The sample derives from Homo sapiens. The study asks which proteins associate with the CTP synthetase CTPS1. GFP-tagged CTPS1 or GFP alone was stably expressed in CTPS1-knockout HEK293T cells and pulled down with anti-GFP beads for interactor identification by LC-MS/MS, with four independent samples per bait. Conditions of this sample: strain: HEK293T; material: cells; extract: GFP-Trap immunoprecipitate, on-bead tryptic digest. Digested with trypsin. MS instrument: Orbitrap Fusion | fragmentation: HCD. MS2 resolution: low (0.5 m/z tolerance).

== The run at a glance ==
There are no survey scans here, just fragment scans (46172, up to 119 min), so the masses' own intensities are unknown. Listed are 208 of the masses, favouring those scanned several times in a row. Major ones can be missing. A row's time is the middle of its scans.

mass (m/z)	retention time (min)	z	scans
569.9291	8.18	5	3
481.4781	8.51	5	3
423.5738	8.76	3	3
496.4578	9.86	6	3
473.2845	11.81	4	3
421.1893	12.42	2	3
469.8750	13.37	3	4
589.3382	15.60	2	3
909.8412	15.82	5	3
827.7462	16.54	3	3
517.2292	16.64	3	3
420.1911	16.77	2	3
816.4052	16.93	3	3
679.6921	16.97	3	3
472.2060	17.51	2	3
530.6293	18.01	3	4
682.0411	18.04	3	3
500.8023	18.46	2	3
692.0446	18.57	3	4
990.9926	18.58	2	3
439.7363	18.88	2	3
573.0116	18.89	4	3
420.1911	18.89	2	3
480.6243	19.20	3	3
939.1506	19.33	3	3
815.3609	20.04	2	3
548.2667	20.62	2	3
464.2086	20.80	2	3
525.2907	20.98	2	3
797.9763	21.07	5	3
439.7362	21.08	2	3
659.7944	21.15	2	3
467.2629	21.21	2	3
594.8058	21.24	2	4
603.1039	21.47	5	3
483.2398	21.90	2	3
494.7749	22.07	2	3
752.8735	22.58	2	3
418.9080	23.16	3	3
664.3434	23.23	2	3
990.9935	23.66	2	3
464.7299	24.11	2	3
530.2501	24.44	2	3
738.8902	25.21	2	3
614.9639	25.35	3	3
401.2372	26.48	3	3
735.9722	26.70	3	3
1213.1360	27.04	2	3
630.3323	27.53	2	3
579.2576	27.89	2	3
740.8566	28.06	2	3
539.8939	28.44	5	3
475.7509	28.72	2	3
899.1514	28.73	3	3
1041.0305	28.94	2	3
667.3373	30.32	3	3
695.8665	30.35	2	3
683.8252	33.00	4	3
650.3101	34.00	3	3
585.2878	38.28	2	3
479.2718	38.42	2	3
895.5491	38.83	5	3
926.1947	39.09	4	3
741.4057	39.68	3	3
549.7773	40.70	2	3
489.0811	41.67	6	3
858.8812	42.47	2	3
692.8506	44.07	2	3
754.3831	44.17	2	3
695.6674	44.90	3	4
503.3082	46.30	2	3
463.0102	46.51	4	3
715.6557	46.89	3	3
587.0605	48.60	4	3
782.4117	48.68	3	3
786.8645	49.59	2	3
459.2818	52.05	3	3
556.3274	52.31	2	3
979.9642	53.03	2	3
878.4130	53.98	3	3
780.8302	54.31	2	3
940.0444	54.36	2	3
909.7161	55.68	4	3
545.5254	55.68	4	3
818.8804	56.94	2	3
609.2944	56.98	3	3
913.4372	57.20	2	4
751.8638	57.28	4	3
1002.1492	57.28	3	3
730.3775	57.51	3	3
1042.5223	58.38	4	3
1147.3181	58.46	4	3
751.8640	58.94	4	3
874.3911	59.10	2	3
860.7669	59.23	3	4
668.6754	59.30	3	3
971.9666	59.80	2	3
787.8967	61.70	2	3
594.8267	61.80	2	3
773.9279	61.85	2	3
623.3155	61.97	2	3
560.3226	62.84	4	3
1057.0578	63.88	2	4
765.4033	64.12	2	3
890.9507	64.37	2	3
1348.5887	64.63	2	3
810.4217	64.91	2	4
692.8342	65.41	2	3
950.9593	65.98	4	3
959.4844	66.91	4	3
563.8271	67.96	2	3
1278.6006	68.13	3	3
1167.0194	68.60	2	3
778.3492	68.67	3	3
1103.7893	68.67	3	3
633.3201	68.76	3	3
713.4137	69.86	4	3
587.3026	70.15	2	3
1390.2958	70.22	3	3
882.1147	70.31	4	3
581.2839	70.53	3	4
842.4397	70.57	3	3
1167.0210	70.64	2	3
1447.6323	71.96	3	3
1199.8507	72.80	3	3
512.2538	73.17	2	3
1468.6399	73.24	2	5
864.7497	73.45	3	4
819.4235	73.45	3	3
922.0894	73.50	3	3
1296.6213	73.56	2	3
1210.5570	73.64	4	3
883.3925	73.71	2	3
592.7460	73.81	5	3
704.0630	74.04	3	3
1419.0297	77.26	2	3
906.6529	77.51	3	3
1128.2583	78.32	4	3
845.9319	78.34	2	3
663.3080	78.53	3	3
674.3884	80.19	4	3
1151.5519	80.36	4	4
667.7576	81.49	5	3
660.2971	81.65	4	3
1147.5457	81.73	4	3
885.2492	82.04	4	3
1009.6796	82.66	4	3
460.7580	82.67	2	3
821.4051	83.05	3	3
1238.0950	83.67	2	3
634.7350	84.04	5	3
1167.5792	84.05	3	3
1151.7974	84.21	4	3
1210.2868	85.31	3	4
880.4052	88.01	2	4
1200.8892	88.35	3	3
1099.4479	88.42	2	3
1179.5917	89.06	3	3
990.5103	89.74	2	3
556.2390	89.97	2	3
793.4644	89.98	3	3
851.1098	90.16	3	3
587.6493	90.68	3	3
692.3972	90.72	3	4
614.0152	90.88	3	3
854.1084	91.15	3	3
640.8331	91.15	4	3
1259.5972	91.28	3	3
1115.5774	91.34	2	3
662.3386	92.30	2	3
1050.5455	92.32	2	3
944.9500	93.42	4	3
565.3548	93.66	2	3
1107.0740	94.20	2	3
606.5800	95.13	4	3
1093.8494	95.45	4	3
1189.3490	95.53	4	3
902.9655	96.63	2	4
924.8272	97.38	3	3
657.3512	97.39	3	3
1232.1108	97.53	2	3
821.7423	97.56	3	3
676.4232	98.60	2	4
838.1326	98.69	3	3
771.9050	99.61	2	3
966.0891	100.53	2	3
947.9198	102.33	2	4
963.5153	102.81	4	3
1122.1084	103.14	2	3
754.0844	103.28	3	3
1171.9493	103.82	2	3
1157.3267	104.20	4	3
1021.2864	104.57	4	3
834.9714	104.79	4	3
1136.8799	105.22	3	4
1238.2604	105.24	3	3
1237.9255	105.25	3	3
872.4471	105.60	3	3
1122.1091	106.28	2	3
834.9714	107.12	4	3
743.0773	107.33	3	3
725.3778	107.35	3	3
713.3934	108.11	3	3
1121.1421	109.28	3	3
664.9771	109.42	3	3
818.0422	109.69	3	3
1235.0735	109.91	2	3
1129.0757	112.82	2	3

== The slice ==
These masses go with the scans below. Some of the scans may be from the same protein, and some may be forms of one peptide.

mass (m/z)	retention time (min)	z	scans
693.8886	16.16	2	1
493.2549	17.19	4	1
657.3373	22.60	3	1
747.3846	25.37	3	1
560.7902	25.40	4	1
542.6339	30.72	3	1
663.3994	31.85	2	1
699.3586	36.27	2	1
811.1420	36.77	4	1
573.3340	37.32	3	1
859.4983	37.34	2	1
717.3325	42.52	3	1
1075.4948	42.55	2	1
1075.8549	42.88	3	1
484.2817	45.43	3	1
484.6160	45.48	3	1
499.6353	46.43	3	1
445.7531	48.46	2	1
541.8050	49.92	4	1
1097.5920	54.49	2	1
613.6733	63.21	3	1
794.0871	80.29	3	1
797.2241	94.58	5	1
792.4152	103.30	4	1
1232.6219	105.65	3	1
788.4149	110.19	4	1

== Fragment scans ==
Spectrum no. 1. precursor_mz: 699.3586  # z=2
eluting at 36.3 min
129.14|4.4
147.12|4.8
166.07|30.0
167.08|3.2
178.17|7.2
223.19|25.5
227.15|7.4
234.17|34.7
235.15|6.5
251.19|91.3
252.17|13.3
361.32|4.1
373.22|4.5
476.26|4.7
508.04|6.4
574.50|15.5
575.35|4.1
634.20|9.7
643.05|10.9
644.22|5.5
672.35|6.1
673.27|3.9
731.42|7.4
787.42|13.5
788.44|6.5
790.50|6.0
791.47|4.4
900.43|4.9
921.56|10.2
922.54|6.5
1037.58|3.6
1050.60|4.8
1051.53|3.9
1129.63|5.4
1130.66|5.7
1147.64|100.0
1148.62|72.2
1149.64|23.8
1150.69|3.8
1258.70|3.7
Likeliest peptide: LHPEMSNLDLTK
Match confidence: confident, 99%
Ions assigned: y1 147.12, y3 361.32, y4 476.26, y7 790.50, y8 921.56, y9 1050.60, y10 1147.64, y10 2+ 574.50, y11 2+ 643.05, b2 251.19, b8 922.54, b9 1037.58, y1-H2O 129.14, y10-H2O 1129.63, y10-NH3 1130.66, b2-NH3 234.17, a2 223.19, y9 13C 1051.53, y10 13C 1148.62

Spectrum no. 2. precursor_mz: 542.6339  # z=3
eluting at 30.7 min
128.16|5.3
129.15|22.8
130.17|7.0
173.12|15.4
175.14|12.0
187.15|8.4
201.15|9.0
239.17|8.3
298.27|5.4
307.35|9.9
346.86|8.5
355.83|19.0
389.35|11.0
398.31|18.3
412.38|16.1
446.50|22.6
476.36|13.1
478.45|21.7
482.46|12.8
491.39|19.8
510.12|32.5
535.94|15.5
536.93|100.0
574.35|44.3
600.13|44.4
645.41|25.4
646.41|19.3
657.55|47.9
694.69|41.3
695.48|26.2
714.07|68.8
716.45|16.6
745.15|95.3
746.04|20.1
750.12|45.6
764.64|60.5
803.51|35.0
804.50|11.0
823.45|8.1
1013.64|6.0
Likeliest peptide: GAALAGPGPGLRAAGFSR
Match confidence: tentative, 40%
Ions assigned: y1 175.14, y7 764.64, y14 2+ 657.55, y15 2+ 714.07, y15 3+ 476.36, b2 129.15, b8 2+ 298.27, b9 2+ 346.86, b12 2+ 510.12, y10-H2O 1013.64, y11-H2O 2+ 535.94, parent-H2O 3+ 536.93

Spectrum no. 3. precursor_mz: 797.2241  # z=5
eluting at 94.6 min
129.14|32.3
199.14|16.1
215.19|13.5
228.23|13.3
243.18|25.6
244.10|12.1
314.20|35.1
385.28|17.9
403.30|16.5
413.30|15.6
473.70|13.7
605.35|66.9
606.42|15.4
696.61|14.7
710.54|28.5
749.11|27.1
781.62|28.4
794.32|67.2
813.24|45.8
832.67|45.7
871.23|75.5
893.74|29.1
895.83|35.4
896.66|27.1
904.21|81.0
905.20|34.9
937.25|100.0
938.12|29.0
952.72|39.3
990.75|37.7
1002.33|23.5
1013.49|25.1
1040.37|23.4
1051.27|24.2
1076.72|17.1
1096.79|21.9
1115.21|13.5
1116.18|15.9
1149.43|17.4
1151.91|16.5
Likeliest peptide: LEAVVKDLIDEGHAATQLVNQLHDVVVENNLSDKQK
Match confidence: confident, 99%
Ions assigned: y3 403.30, y5 605.35, y8 2+ 473.70, y14 2+ 813.24, y17 2+ 990.75, y18 2+ 1040.37, y29 3+ 1076.72, b2 243.18, b3 314.20, b4 413.30, b13 2+ 710.54, b15 2+ 781.62, b18 2+ 952.72, b19 2+ 1002.33, b21 3+ 749.11, b24 3+ 871.23, b25 3+ 904.21, b26 3+ 937.25, b29 3+ 1051.27, y1-H2O 129.14, a2 215.19, y3-H2O or a4 385.28, b23 3+ or y7 832.67, y19 2+ or b10 1096.79, y5 13C 606.42

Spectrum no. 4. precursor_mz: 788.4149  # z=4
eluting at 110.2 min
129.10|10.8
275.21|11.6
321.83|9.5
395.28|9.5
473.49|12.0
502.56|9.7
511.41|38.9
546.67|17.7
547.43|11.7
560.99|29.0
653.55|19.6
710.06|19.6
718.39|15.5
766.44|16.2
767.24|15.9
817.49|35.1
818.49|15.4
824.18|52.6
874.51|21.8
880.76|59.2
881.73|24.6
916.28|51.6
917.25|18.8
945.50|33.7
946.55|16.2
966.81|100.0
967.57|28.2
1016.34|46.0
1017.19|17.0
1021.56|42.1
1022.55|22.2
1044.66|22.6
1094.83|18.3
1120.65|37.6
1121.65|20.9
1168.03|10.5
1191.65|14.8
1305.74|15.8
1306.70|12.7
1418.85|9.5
Likeliest peptide: SSQRQMVFGVVTAIDLLNFVAAQERDQK
Match confidence: confident, 99%
Ions assigned: y2 275.21, y7 874.51, y8 945.50, y8 2+ 473.49, y9 1044.66, y10 1191.65, y11 1305.74, y11 2+ 653.55, y12 1418.85, y12 2+ 710.06, y13 2+ 766.44, y14 2+ 824.18, y15 2+ 880.76, y16 2+ 916.28, y17 2+ 966.81, y18 2+ 1016.34, y21 2+ 1168.03, b6 718.39, b7 817.49, b9 1021.56, b9 2+ 511.41, b10 1120.65, b10 2+ 560.99, b7 13C 818.49, b9 13C 1022.55, b10 13C 1121.65, y11 13C 1306.70

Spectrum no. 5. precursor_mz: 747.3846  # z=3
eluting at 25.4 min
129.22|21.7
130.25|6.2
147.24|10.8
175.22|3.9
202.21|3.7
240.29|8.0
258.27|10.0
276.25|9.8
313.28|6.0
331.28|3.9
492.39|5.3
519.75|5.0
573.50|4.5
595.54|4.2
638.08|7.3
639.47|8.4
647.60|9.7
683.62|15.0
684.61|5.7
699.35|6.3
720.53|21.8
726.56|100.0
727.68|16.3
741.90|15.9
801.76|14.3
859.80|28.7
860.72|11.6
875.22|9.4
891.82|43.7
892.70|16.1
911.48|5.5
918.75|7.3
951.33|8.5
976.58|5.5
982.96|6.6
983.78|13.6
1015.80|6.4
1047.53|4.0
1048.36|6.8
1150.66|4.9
Likeliest peptide: GGSEKPKRPVSAM[+15.9949]FIFSEEK
Match confidence: fairly confident, 90%
Ions assigned: y1 147.24, y2 276.25, y4 492.39, y5 639.47, y13 3+ 519.75, y15 2+ 891.82, b3 202.21, b4 331.28, b15 2+ 801.76, b16 2+ 875.22, b17 2+ 918.75, b18 2+ 982.96, b19 2+ 1047.53, y1-H2O 129.22, y2-H2O 258.27, b4-H2O 313.28

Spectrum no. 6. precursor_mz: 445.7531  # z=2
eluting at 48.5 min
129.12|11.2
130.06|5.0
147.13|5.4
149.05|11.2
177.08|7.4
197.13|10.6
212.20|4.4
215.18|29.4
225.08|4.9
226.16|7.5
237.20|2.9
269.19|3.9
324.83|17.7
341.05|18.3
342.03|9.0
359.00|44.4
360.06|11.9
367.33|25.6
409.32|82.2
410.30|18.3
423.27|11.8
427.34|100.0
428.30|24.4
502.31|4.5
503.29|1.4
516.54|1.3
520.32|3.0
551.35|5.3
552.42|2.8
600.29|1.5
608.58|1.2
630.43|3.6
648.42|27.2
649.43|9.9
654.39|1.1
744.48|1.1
Likeliest peptide: ELPSFLGK
Match confidence: tentative, 50%
Not ruled out: EIKTTNGK [doubtful, 10%]
Another sequence also explains some of the peaks.
Ions assigned (best match): y1 147.13, y5 551.35, y6 648.42, y6 2+ 324.83, b4 427.34, y1-H2O 129.12, y6-H2O 630.43, b2-H2O 225.08, b2-NH3 226.16, b4-H2O 409.32, a2 215.18, b4-H2O 13C 410.30, b4 13C 428.30, y6 13C 649.43

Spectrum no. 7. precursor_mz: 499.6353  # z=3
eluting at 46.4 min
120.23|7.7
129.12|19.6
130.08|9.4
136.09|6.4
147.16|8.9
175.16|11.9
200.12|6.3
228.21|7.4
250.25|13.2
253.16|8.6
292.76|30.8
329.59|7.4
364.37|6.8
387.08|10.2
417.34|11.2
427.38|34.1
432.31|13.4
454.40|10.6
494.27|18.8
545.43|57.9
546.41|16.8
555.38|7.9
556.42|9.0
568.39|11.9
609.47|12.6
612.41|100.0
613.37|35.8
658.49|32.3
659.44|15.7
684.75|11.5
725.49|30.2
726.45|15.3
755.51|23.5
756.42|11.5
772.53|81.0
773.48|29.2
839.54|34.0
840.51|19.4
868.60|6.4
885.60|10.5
Likeliest peptide: LRNDLLNIIREK
Match confidence: confident, 99%
Ions assigned: y1 147.16, y3 432.31, y4 545.43, y5 658.49, y6 772.53, y6 2+ 387.08, y7 885.60, b4 2+ 250.25, b5 612.41, b6 725.49, b7 839.54, y1-H2O 129.12, y6-NH3 755.51, y7-NH3 868.60, b2-NH3 253.16, y4 13C 546.41, b5 13C 613.37, y5 13C 659.44, b6 13C 726.45, y6-NH3 13C 756.42, y6 13C 773.48, b7 13C 840.51

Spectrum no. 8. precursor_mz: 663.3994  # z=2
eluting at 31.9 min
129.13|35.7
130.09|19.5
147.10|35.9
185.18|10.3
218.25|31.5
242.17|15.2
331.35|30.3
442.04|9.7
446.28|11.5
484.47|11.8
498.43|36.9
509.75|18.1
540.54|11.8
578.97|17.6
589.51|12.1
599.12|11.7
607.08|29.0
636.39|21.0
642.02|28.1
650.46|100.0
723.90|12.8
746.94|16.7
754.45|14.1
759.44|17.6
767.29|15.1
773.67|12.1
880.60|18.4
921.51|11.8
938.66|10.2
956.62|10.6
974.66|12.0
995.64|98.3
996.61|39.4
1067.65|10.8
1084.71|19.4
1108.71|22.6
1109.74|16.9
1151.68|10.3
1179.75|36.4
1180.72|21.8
Likeliest peptide: IQQQRLLDIAK
Match confidence: confident, 99%
Ions assigned: y1 147.10, y2 218.25, y3 331.35, y4 446.28, y8 956.62, y9 1084.71, y10 2+ 607.08, b2 242.17, b7 880.60, b8 995.64, b9 1108.71, b10 1179.75, y1-H2O 129.13, y8-H2O 938.66, y9-NH3 1067.65, b5-H2O 636.39, b4 or b8 2+ 498.43, b8 13C 996.61, b9 13C 1109.74, b10 13C 1180.72

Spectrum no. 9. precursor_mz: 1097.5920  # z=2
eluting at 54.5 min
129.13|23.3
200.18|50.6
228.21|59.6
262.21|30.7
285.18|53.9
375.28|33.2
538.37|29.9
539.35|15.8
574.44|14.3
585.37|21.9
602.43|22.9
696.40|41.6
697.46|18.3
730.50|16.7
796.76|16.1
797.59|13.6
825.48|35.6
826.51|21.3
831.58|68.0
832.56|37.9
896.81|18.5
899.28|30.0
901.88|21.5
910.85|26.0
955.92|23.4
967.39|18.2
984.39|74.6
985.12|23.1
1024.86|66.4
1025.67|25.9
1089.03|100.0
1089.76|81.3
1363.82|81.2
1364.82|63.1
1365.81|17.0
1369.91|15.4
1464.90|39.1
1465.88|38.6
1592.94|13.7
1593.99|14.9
Likeliest peptide: NIGLGFKTPKEAIEGTYIDK
Match confidence: confident, 99%
Ions assigned: y2 262.21, y3 375.28, y4 538.37, y6 696.40, y7 825.48, y12 1363.82, y13 1464.90, y14 1592.94, y16 2+ 899.28, y17 2+ 955.92, y18 2+ 984.39, b2 228.21, b3 285.18, b6 602.43, b7 730.50, b8 831.58, b13 1369.91, b17 2+ 910.85, b18 2+ 967.39, b19 2+ 1024.86, y1-H2O 129.13, b6-NH3 585.37, a2 200.18, a6 574.44, parent-H2O 2+ 1089.03, y6 13C 697.46, y7 13C 826.51, b8 13C 832.56, y12 13C 1364.82, y13 13C 1465.88, y14 13C 1593.99

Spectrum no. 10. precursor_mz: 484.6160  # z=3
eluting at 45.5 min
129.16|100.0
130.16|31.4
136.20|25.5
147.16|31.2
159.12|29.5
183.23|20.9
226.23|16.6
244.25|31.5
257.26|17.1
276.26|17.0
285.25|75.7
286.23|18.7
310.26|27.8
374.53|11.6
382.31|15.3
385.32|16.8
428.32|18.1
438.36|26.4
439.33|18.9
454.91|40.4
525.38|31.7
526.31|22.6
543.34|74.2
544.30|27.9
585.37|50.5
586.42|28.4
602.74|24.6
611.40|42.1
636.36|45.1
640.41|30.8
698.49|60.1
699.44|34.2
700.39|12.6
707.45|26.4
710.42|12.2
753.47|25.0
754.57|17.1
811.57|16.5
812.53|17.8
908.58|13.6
Likeliest peptide: KDAIDPLLFKYK isolated at M+1
Match confidence: confident, 99%
Ions assigned: y1 147.16, y2 310.26, y3 438.36, y4 585.37, y5 698.49, y6 811.57, y7 908.58, y7 2+ 454.91, b2 244.25, b4 428.32, b5 543.34, b6 640.41, b7 753.47, y1-H2O 129.16, b2-H2O 226.23, b5-H2O 525.38, imm. Y 136.20, b5 13C 544.30, y5 13C 699.44

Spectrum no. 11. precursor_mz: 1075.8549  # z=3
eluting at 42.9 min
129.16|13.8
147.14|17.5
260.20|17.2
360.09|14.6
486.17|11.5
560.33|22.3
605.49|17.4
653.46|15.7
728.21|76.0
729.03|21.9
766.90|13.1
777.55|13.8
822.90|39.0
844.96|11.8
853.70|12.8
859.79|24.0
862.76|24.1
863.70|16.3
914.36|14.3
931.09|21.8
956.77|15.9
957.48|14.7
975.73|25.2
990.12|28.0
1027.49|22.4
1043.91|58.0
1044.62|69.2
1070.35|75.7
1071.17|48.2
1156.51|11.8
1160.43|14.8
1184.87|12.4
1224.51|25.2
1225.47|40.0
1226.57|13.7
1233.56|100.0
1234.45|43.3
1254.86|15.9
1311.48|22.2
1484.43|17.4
Likeliest peptide: [+42.0106]-MEGSGEQPGPQPQHPGDHRIRDGDFVVLK
Match confidence: fairly confident, 90%
Ions assigned: y1 147.14, y2 260.20, y5 605.49, y7 777.55, y12 2+ 728.21, y15 2+ 862.76, y16 2+ 931.09, y18 2+ 1043.91, y20 2+ 1156.51, y21 2+ 1184.87, y22 2+ 1233.56, y22 3+ 822.90, b3 360.09, b22 2+ 1225.47, b24 2+ 1311.48, b26 3+ 956.77, b28 3+ 1027.49, y1-H2O 129.16, y15-H2O 2+ 853.70, b5-H2O 486.17

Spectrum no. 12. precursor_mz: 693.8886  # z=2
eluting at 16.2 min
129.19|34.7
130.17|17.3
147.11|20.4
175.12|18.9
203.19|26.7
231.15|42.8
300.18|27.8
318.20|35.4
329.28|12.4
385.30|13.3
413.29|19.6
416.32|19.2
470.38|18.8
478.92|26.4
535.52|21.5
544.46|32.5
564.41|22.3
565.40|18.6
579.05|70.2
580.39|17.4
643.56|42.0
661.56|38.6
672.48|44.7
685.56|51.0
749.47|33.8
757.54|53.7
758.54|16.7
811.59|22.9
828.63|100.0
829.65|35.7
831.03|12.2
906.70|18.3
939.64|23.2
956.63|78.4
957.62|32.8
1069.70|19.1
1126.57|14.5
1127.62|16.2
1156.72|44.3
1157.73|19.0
Likeliest peptide: not identified

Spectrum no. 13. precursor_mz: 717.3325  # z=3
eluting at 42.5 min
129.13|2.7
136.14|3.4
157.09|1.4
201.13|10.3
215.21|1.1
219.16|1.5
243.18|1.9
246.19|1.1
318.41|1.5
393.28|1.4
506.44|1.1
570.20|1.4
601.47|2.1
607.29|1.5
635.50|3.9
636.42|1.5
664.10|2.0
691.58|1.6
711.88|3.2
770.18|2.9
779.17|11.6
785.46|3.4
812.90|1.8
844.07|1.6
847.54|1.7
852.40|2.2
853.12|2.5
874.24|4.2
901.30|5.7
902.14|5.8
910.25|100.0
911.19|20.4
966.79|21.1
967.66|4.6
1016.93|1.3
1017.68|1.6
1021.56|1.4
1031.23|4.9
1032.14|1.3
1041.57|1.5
Likeliest peptide: RHVLEYNEERDDFDLEA
Match confidence: confident, 99%
Ions assigned: b5 635.50, b10 2+ 664.10, b12 2+ 779.17, b13 2+ 852.40, b14 2+ 910.25, b15 2+ 966.79, b16 2+ 1031.23, y2-H2O 201.13, a1 129.13, imm. Y 136.14, b5 13C 636.42

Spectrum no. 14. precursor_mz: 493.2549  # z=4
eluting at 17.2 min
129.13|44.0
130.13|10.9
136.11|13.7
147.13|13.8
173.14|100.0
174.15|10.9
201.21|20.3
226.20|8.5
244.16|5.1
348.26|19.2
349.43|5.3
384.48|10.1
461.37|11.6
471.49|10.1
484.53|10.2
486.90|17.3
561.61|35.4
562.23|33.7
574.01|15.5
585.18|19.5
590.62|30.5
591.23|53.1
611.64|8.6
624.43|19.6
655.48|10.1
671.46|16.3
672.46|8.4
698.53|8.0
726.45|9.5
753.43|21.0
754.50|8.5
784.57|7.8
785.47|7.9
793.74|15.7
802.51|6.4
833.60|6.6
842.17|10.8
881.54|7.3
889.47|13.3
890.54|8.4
Likeliest peptide: SLSPQDRAAYKEYISNK
Match confidence: confident, 99%
Ions assigned: y1 147.13, y3 348.26, y4 461.37, y5 624.43, y6 753.43, y7 881.54, y12 3+ 486.90, y13 2+ 793.74, y14 2+ 842.17, y14 3+ 561.61, y15 3+ 590.62, b2 201.21, y1-H2O 129.13, y2-NH3 244.16, a2 173.14, imm. Y 136.11, y6 13C 754.50

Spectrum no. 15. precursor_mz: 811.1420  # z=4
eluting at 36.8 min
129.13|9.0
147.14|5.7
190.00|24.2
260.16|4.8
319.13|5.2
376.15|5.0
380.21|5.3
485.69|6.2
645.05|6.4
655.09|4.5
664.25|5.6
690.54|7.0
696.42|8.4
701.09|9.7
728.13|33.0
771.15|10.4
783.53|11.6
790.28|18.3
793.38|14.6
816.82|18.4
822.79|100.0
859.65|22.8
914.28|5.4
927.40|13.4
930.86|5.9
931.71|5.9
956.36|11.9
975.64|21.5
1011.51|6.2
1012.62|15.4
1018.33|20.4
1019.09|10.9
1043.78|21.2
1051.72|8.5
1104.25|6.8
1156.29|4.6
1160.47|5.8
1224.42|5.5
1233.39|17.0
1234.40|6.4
Compared with scan 11, this peptide measures about 16.00 Da heavier. Shared peaks include that scan's y1, y2, y12 2+, y16 2+ and y18 2+. Shifted by that mass: that scan's b3 to 376.15.
Likeliest peptide: [+42.0106]-M[+15.9949]EGSGEQPGPQPQHPGDHRIRDGDFVVLK
Match confidence: fairly confident, 90%
Ions assigned: y1 147.14, y2 260.16, y12 2+ 728.13, y16 2+ 930.86, y18 2+ 1043.78, y18 3+ 696.42, y20 3+ 771.15, y21 3+ 790.28, y25 3+ 927.40, y28 3+ 1018.33, b1 190.00, b2 319.13, b3 376.15, y1-H2O 129.13, b9-NH3 914.28, b10-NH3 1011.51, y22 3+ or b22 3+ 822.79, y22 2+ or b22 2+ 1233.39

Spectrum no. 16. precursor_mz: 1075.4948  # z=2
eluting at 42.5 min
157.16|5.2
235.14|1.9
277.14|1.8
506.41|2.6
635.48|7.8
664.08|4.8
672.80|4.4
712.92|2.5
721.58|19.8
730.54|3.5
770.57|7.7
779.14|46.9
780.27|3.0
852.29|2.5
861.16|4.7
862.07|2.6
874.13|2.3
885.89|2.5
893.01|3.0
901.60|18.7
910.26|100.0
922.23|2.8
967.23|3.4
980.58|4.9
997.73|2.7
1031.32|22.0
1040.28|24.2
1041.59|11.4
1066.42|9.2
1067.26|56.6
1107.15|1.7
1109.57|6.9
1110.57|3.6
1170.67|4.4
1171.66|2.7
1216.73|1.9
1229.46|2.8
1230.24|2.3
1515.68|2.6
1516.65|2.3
Same neutral mass as scan 13, at another charge and at about the same time. Recurring here: that scan's b5, b10 2+, b12 2+, b14 2+ and b16 2+.
Likeliest peptide: RHVLEYNEERDDFDLEA
Match confidence: confident, 99%
Ions assigned: y8 980.58, y9 1109.57, y12 1515.68, y16 2+ 997.73, b4 506.41, b5 635.48, b8 1041.59, b9 1170.67, b10 2+ 664.08, b11 2+ 721.58, b12 2+ 779.14, b14 2+ 910.26, b16 2+ 1031.32, b2-NH3 277.14, a6 770.57, parent-H2O 2+ 1066.42, y9 13C 1110.57, b9 13C 1171.66, y12 13C 1516.65

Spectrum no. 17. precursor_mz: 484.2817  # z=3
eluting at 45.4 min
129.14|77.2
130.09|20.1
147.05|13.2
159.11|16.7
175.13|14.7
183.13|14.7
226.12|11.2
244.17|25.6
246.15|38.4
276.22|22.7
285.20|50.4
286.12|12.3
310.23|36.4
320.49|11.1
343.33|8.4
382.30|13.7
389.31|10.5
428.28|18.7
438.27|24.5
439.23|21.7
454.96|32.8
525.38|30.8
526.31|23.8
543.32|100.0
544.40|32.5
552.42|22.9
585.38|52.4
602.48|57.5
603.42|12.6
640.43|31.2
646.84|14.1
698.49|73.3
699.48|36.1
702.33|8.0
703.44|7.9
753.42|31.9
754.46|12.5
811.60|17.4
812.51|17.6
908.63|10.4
Likeliest peptide: KDAIDPLLFKYK
Match confidence: confident, 99%
Ions assigned: y1 147.05, y2 310.23, y3 438.27, y4 585.38, y5 698.49, y6 811.60, y7 908.63, y7 2+ 454.96, b2 244.17, b4 428.28, b5 543.32, b6 640.43, b7 753.42, y1-H2O 129.14, b2-H2O 226.12, b5 13C 544.40, y5 13C 699.48, b7 13C 754.46

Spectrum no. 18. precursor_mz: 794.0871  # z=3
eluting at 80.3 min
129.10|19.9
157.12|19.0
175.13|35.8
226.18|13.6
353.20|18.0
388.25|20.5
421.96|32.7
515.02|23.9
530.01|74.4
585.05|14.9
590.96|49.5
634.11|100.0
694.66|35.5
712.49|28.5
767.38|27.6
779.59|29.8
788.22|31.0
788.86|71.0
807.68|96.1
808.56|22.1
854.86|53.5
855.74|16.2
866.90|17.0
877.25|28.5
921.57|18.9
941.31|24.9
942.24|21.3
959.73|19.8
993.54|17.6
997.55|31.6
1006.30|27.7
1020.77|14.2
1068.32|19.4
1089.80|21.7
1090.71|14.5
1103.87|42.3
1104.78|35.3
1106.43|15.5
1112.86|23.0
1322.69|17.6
Likeliest peptide: [-17.0265]-QLQEERPELSESELTRLLAR
Match confidence: fairly confident, 90%
Ions assigned: y1 175.13, y7 2+ 421.96, y9 2+ 530.01, y12 2+ 694.66, y14 2+ 807.68, y15 3+ 590.96, y16 3+ 634.11, b3 353.20, b6 767.38, b8 993.54, b9 1106.43, b11 1322.69, b18 2+ 1068.32, b19 2+ 1103.87, y1-H2O 157.12, y6-NH3 or b18 3+ 712.49, b15 2+ or y15-NH3 2+ 877.25, parent-H2O 3+ 788.22

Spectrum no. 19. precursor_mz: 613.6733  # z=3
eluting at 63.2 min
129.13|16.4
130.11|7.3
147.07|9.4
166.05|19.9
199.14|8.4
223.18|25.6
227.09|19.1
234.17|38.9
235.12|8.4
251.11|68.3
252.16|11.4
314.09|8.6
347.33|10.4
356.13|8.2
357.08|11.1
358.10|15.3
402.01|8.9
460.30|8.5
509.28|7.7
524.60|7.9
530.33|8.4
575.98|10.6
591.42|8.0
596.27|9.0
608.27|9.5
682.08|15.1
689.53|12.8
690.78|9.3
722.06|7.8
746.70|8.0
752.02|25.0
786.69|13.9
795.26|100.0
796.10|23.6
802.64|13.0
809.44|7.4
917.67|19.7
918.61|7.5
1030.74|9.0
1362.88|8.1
Compared with scan 1, the neutral mass is about 441.30 Da heavier. Shared peaks include scan 1's b2 and y1. Shifted by that mass, divided by the ion's charge: scan 1's y3 to 802.64 (y7 here), y4 to 917.67 (y8 here), y8 to 1362.88 (y12 here), y10 2+ to 795.26 (y14 2+ here).
Likeliest peptide: LHPEMSNLDLTKILSK
Match confidence: confident, 99%
Ions assigned: y1 147.07, y2 234.17, y3 347.33, y4 460.30, y6 689.53, y7 802.64, y7 2+ 402.01, y8 917.67, y9 1030.74, y12 1362.88, y12 2+ 682.08, y13 2+ 746.70, y14 2+ 795.26, b2 251.11, b5 608.27, b7 809.44, b10 2+ 575.98, y1-H2O 129.13, a2 223.18, y8 13C 918.61

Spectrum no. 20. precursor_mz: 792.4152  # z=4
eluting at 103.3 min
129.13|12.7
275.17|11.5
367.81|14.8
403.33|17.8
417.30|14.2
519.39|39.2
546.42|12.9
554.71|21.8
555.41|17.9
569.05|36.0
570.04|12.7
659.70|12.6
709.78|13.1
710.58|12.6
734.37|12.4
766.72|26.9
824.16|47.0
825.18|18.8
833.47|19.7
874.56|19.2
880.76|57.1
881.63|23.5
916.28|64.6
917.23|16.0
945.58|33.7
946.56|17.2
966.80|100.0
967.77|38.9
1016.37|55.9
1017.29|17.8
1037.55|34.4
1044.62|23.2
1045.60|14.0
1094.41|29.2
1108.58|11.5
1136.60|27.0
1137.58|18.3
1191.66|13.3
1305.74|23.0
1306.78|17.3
Relative to scan 4, this peptide measures about 16.00 Da heavier. Recurring here: scan 4's y10, y11, y13 2+, y14 2+, y15 2+, y16 2+, y17 2+ and y18 2+. Shifted by that mass, divided by the ion's charge: that scan's b6 to 734.37, b7 to 833.47, b9 to 1037.55, b9 2+ to 519.39, b10 to 1136.60.
Likeliest peptide: SSQRQM[+15.9949]VFGVVTAIDLLNFVAAQERDQK
Match confidence: confident, 99%
Ions assigned: y4 546.42, y7 874.56, y8 945.58, y9 1044.62, y10 1191.66, y11 1305.74, y13 2+ 766.72, y14 2+ 824.16, y15 2+ 880.76, y16 2+ 916.28, y17 2+ 966.80, y18 2+ 1016.37, y20 2+ 1094.41, b6 734.37, b6 2+ 367.81, b7 833.47, b7 2+ 417.30, b9 1037.55, b9 2+ 519.39, b10 1136.60, b10 2+ 569.05, y1-H2O 129.13, a10 1108.58, y2 or a3 275.17, y8 13C 946.56, y9 13C 1045.60, b10 13C 1137.58, y11 13C 1306.78

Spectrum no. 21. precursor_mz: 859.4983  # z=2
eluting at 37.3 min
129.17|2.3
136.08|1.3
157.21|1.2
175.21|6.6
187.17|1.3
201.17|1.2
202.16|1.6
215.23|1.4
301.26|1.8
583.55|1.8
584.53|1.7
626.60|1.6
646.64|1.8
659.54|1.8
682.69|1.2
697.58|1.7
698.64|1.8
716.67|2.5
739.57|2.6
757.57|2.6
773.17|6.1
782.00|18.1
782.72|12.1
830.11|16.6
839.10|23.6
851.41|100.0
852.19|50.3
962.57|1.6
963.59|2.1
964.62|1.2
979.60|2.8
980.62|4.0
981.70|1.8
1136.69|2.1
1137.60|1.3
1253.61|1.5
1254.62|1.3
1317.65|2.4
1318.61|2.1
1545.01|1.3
Likeliest peptide: TIVIRRDYLHYIR
Match confidence: fairly confident, 90%
Ions assigned: y1 175.21, y7 979.60, b6 739.57, parent-NH3 2+ 851.41

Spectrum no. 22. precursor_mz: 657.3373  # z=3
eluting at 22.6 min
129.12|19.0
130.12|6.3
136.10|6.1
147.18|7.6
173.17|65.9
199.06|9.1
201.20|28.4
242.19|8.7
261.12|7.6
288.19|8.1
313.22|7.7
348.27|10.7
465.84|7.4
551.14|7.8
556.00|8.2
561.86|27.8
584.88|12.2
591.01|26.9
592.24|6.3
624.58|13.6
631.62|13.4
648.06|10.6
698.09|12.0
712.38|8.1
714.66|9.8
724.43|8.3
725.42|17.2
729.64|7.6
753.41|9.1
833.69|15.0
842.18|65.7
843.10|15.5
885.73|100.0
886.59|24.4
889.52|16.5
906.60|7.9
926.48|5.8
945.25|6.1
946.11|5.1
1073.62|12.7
The same neutral mass as scan 14, at another charge, but 5 min later. The peaks in common include that scan's b2, y1, y3, y5, y6, y14 2+, y14 3+ and y15 3+.
Likeliest peptide: SLSPQDRAAYKEYISNK
Match confidence: confident, 99%
Ions assigned: y1 147.18, y2 261.12, y3 348.27, y5 624.58, y6 753.41, y12 2+ 729.64, y14 2+ 842.18, y14 3+ 561.86, y15 2+ 885.73, y15 3+ 591.01, b2 201.20, b3 288.19, b9 926.48, y1-H2O 129.12, a2 173.17, y10-H2O 2+ or y15-H2O 3+ 584.88, imm. Y 136.10

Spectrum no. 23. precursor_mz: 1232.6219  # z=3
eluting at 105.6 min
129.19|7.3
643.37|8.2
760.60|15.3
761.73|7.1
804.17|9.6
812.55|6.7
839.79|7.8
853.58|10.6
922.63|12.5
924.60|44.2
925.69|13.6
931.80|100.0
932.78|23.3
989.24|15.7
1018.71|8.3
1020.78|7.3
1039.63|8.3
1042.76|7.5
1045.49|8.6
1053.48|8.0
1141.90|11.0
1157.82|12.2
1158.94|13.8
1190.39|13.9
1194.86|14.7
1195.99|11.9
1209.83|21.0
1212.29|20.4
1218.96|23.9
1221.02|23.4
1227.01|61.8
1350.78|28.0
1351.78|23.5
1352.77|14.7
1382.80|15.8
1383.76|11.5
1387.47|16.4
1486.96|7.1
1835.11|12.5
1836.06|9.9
Likeliest peptide: [+42.0106]-TARGQSPLAPLLETLEDPSASHGGQTDAYLTLTSR
Match confidence: fairly confident, 90%
Ions assigned: y9 1039.63, y13 1382.80, y14 2+ 760.60, y15 2+ 804.17, y16 2+ 839.79, y18 2+ 931.80, y19 2+ 989.24, y20 2+ 1053.48, y29 3+ 1018.71, b6 643.37, b17 1835.11, b20 2+ 1045.49, b22 2+ 1157.82, y18-H2O 2+ 922.63, y7 or b8 853.58, y8 or b9 924.60, parent-H2O 3+ 1227.01, y13 13C 1383.76, b17 13C 1836.06

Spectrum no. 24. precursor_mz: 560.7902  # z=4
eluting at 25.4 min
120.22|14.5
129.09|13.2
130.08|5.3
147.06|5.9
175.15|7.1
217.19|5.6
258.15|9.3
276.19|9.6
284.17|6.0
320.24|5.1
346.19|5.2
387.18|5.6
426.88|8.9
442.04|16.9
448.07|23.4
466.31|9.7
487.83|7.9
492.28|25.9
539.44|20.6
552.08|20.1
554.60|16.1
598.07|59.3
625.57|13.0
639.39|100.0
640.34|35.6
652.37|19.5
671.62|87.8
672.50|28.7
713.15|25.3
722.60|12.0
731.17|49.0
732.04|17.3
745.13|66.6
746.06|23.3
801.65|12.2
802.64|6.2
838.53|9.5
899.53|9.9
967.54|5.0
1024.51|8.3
The same neutral mass as scan 5, in a different charge state and at about the same time. Recurring here: scan 5's b15 2+, y1, y2, y4 and y5.
Likeliest peptide: GGSEKPKRPVSAM[+15.9949]FIFSEEK
Match confidence: fairly confident, 90%
Ions assigned: y1 147.06, y2 276.19, y4 492.28, y5 639.39, y5 2+ 320.24, y7 899.53, y11 2+ 652.37, b12 2+ 598.07, b13 2+ 671.62, b13 3+ 448.07, b14 2+ 745.13, b15 2+ 801.65, y1-H2O 129.09, y2-H2O 258.15, y3-H2O 387.18, b6-NH3 539.44, imm. F 120.22, y5 13C 640.34

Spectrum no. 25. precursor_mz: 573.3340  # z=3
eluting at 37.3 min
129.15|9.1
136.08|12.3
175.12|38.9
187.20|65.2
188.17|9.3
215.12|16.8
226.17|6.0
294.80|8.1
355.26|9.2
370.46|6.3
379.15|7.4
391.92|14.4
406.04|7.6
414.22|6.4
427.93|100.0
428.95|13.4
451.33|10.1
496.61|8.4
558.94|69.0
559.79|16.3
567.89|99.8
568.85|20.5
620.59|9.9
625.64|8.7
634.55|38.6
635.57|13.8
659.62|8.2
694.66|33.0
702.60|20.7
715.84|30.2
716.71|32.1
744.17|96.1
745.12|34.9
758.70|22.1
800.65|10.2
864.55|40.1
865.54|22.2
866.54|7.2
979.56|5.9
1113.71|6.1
Likeliest peptide: TIVIRRDYLHYIR
Match confidence: confident, 99%
Ions assigned: y1 175.12, y3 451.33, y3 2+ 226.17, y4 2+ 294.80, y6 864.55, y7 979.56, y8 3+ 379.15, b2 215.12, b6 2+ 370.46, b7 2+ 427.93, b10 2+ 634.55, b11 2+ 715.84, b9-NH3 1113.71, b10-H2O 2+ 625.64, a2 187.20, imm. Y 136.08, y6 13C 865.54

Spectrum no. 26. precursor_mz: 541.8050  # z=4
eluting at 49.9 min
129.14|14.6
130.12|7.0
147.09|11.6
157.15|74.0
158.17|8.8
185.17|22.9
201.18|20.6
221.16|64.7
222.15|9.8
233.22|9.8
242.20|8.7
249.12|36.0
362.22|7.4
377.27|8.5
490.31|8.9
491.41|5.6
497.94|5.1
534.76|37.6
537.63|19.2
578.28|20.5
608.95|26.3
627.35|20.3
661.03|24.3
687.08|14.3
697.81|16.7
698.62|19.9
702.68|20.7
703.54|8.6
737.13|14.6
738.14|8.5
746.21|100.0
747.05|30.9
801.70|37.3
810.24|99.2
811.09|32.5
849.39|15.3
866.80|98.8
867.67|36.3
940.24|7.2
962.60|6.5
Likeliest peptide: AITFLQSATRLTGGKEITEK
Match confidence: confident, 99%
Ions assigned: y1 147.09, y3 377.27, y4 490.31, y9 962.60, y13 2+ 702.68, y14 2+ 746.21, y14 3+ 497.94, y15 2+ 810.24, y16 2+ 866.80, y16 3+ 578.28, y17 2+ 940.24, y17 3+ 627.35, y18 3+ 661.03, y19 3+ 698.62, b2 185.17, y1-H2O 129.14, y14-H2O 2+ 737.13, a2 157.15, parent-H2O 4+ 537.63

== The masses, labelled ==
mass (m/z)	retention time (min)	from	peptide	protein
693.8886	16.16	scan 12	not assigned	-
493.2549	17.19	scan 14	SLSPQDRAAYKEYISNK	UBTF
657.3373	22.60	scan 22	SLSPQDRAAYKEYISNK	UBTF
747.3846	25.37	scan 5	GGSEKPKRPVSAM[+15.9949]FIFSEEK	UBTF
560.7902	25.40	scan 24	GGSEKPKRPVSAM[+15.9949]FIFSEEK	UBTF
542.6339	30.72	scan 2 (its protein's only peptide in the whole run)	GAALAGPGPGLRAAGFSR (only a guess)	PDK1, if the peptide is right (rests on one peptide)
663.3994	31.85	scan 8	IQQQRLLDIAK	RFC4
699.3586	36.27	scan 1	LHPEMSNLDLTK	UBTF
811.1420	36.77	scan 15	[+42.0106]-M[+15.9949]EGSGEQPGPQPQHPGDHRIRDGDFVVLK	TRMT6
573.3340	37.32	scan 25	TIVIRRDYLHYIR	RPS11
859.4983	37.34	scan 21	TIVIRRDYLHYIR	RPS11
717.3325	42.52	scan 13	RHVLEYNEERDDFDLEA	IMP3
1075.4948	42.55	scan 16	RHVLEYNEERDDFDLEA	IMP3
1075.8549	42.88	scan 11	[+42.0106]-MEGSGEQPGPQPQHPGDHRIRDGDFVVLK	TRMT6
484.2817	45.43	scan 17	KDAIDPLLFKYK	BAZ1A
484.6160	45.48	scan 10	KDAIDPLLFKYK isolated at M+1	BAZ1A
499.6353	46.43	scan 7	LRNDLLNIIREK	TERF2
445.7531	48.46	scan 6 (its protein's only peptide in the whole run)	ELPSFLGK (only a guess)	S100A4, if the peptide is right (rests on one peptide)
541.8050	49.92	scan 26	AITFLQSATRLTGGKEITEK	RFC4
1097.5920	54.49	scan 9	NIGLGFKTPKEAIEGTYIDK	RPS11
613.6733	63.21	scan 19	LHPEMSNLDLTKILSK	UBTF
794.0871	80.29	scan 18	[-17.0265]-QLQEERPELSESELTRLLAR	UBTF
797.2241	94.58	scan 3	LEAVVKDLIDEGHAATQLVNQLHDVVVENNLSDKQK	RFC4
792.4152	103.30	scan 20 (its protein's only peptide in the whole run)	SSQRQM[+15.9949]VFGVVTAIDLLNFVAAQERDQK	CBS (rests on one peptide)
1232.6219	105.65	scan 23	[+42.0106]-TARGQSPLAPLLETLEDPSASHGGQTDAYLTLTSR	RIF1
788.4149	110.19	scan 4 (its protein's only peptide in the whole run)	SSQRQMVFGVVTAIDLLNFVAAQERDQK	CBS (rests on one peptide)

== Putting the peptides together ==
- Scans 1, 5, 14, 18, 19, 22 and 24: 5 peptides of Nucleolar transcription factor 1 (UBTF, P17480). These scans cover residues 133-148, 402-421, 424-443 and 636-652 of its 764 residues.
- Scans 3, 8 and 26: 3 peptides of Replication factor C subunit 4 (RFC4, P35249). These scans cover residues 206-216, 241-260 and 289-324 of its 363 residues.
- Scans 9, 21 and 25: 2 peptides of Small ribosomal subunit protein uS17 (RPS11, P62280). These scans cover residues 39-58 and 85-97 of its 158 residues.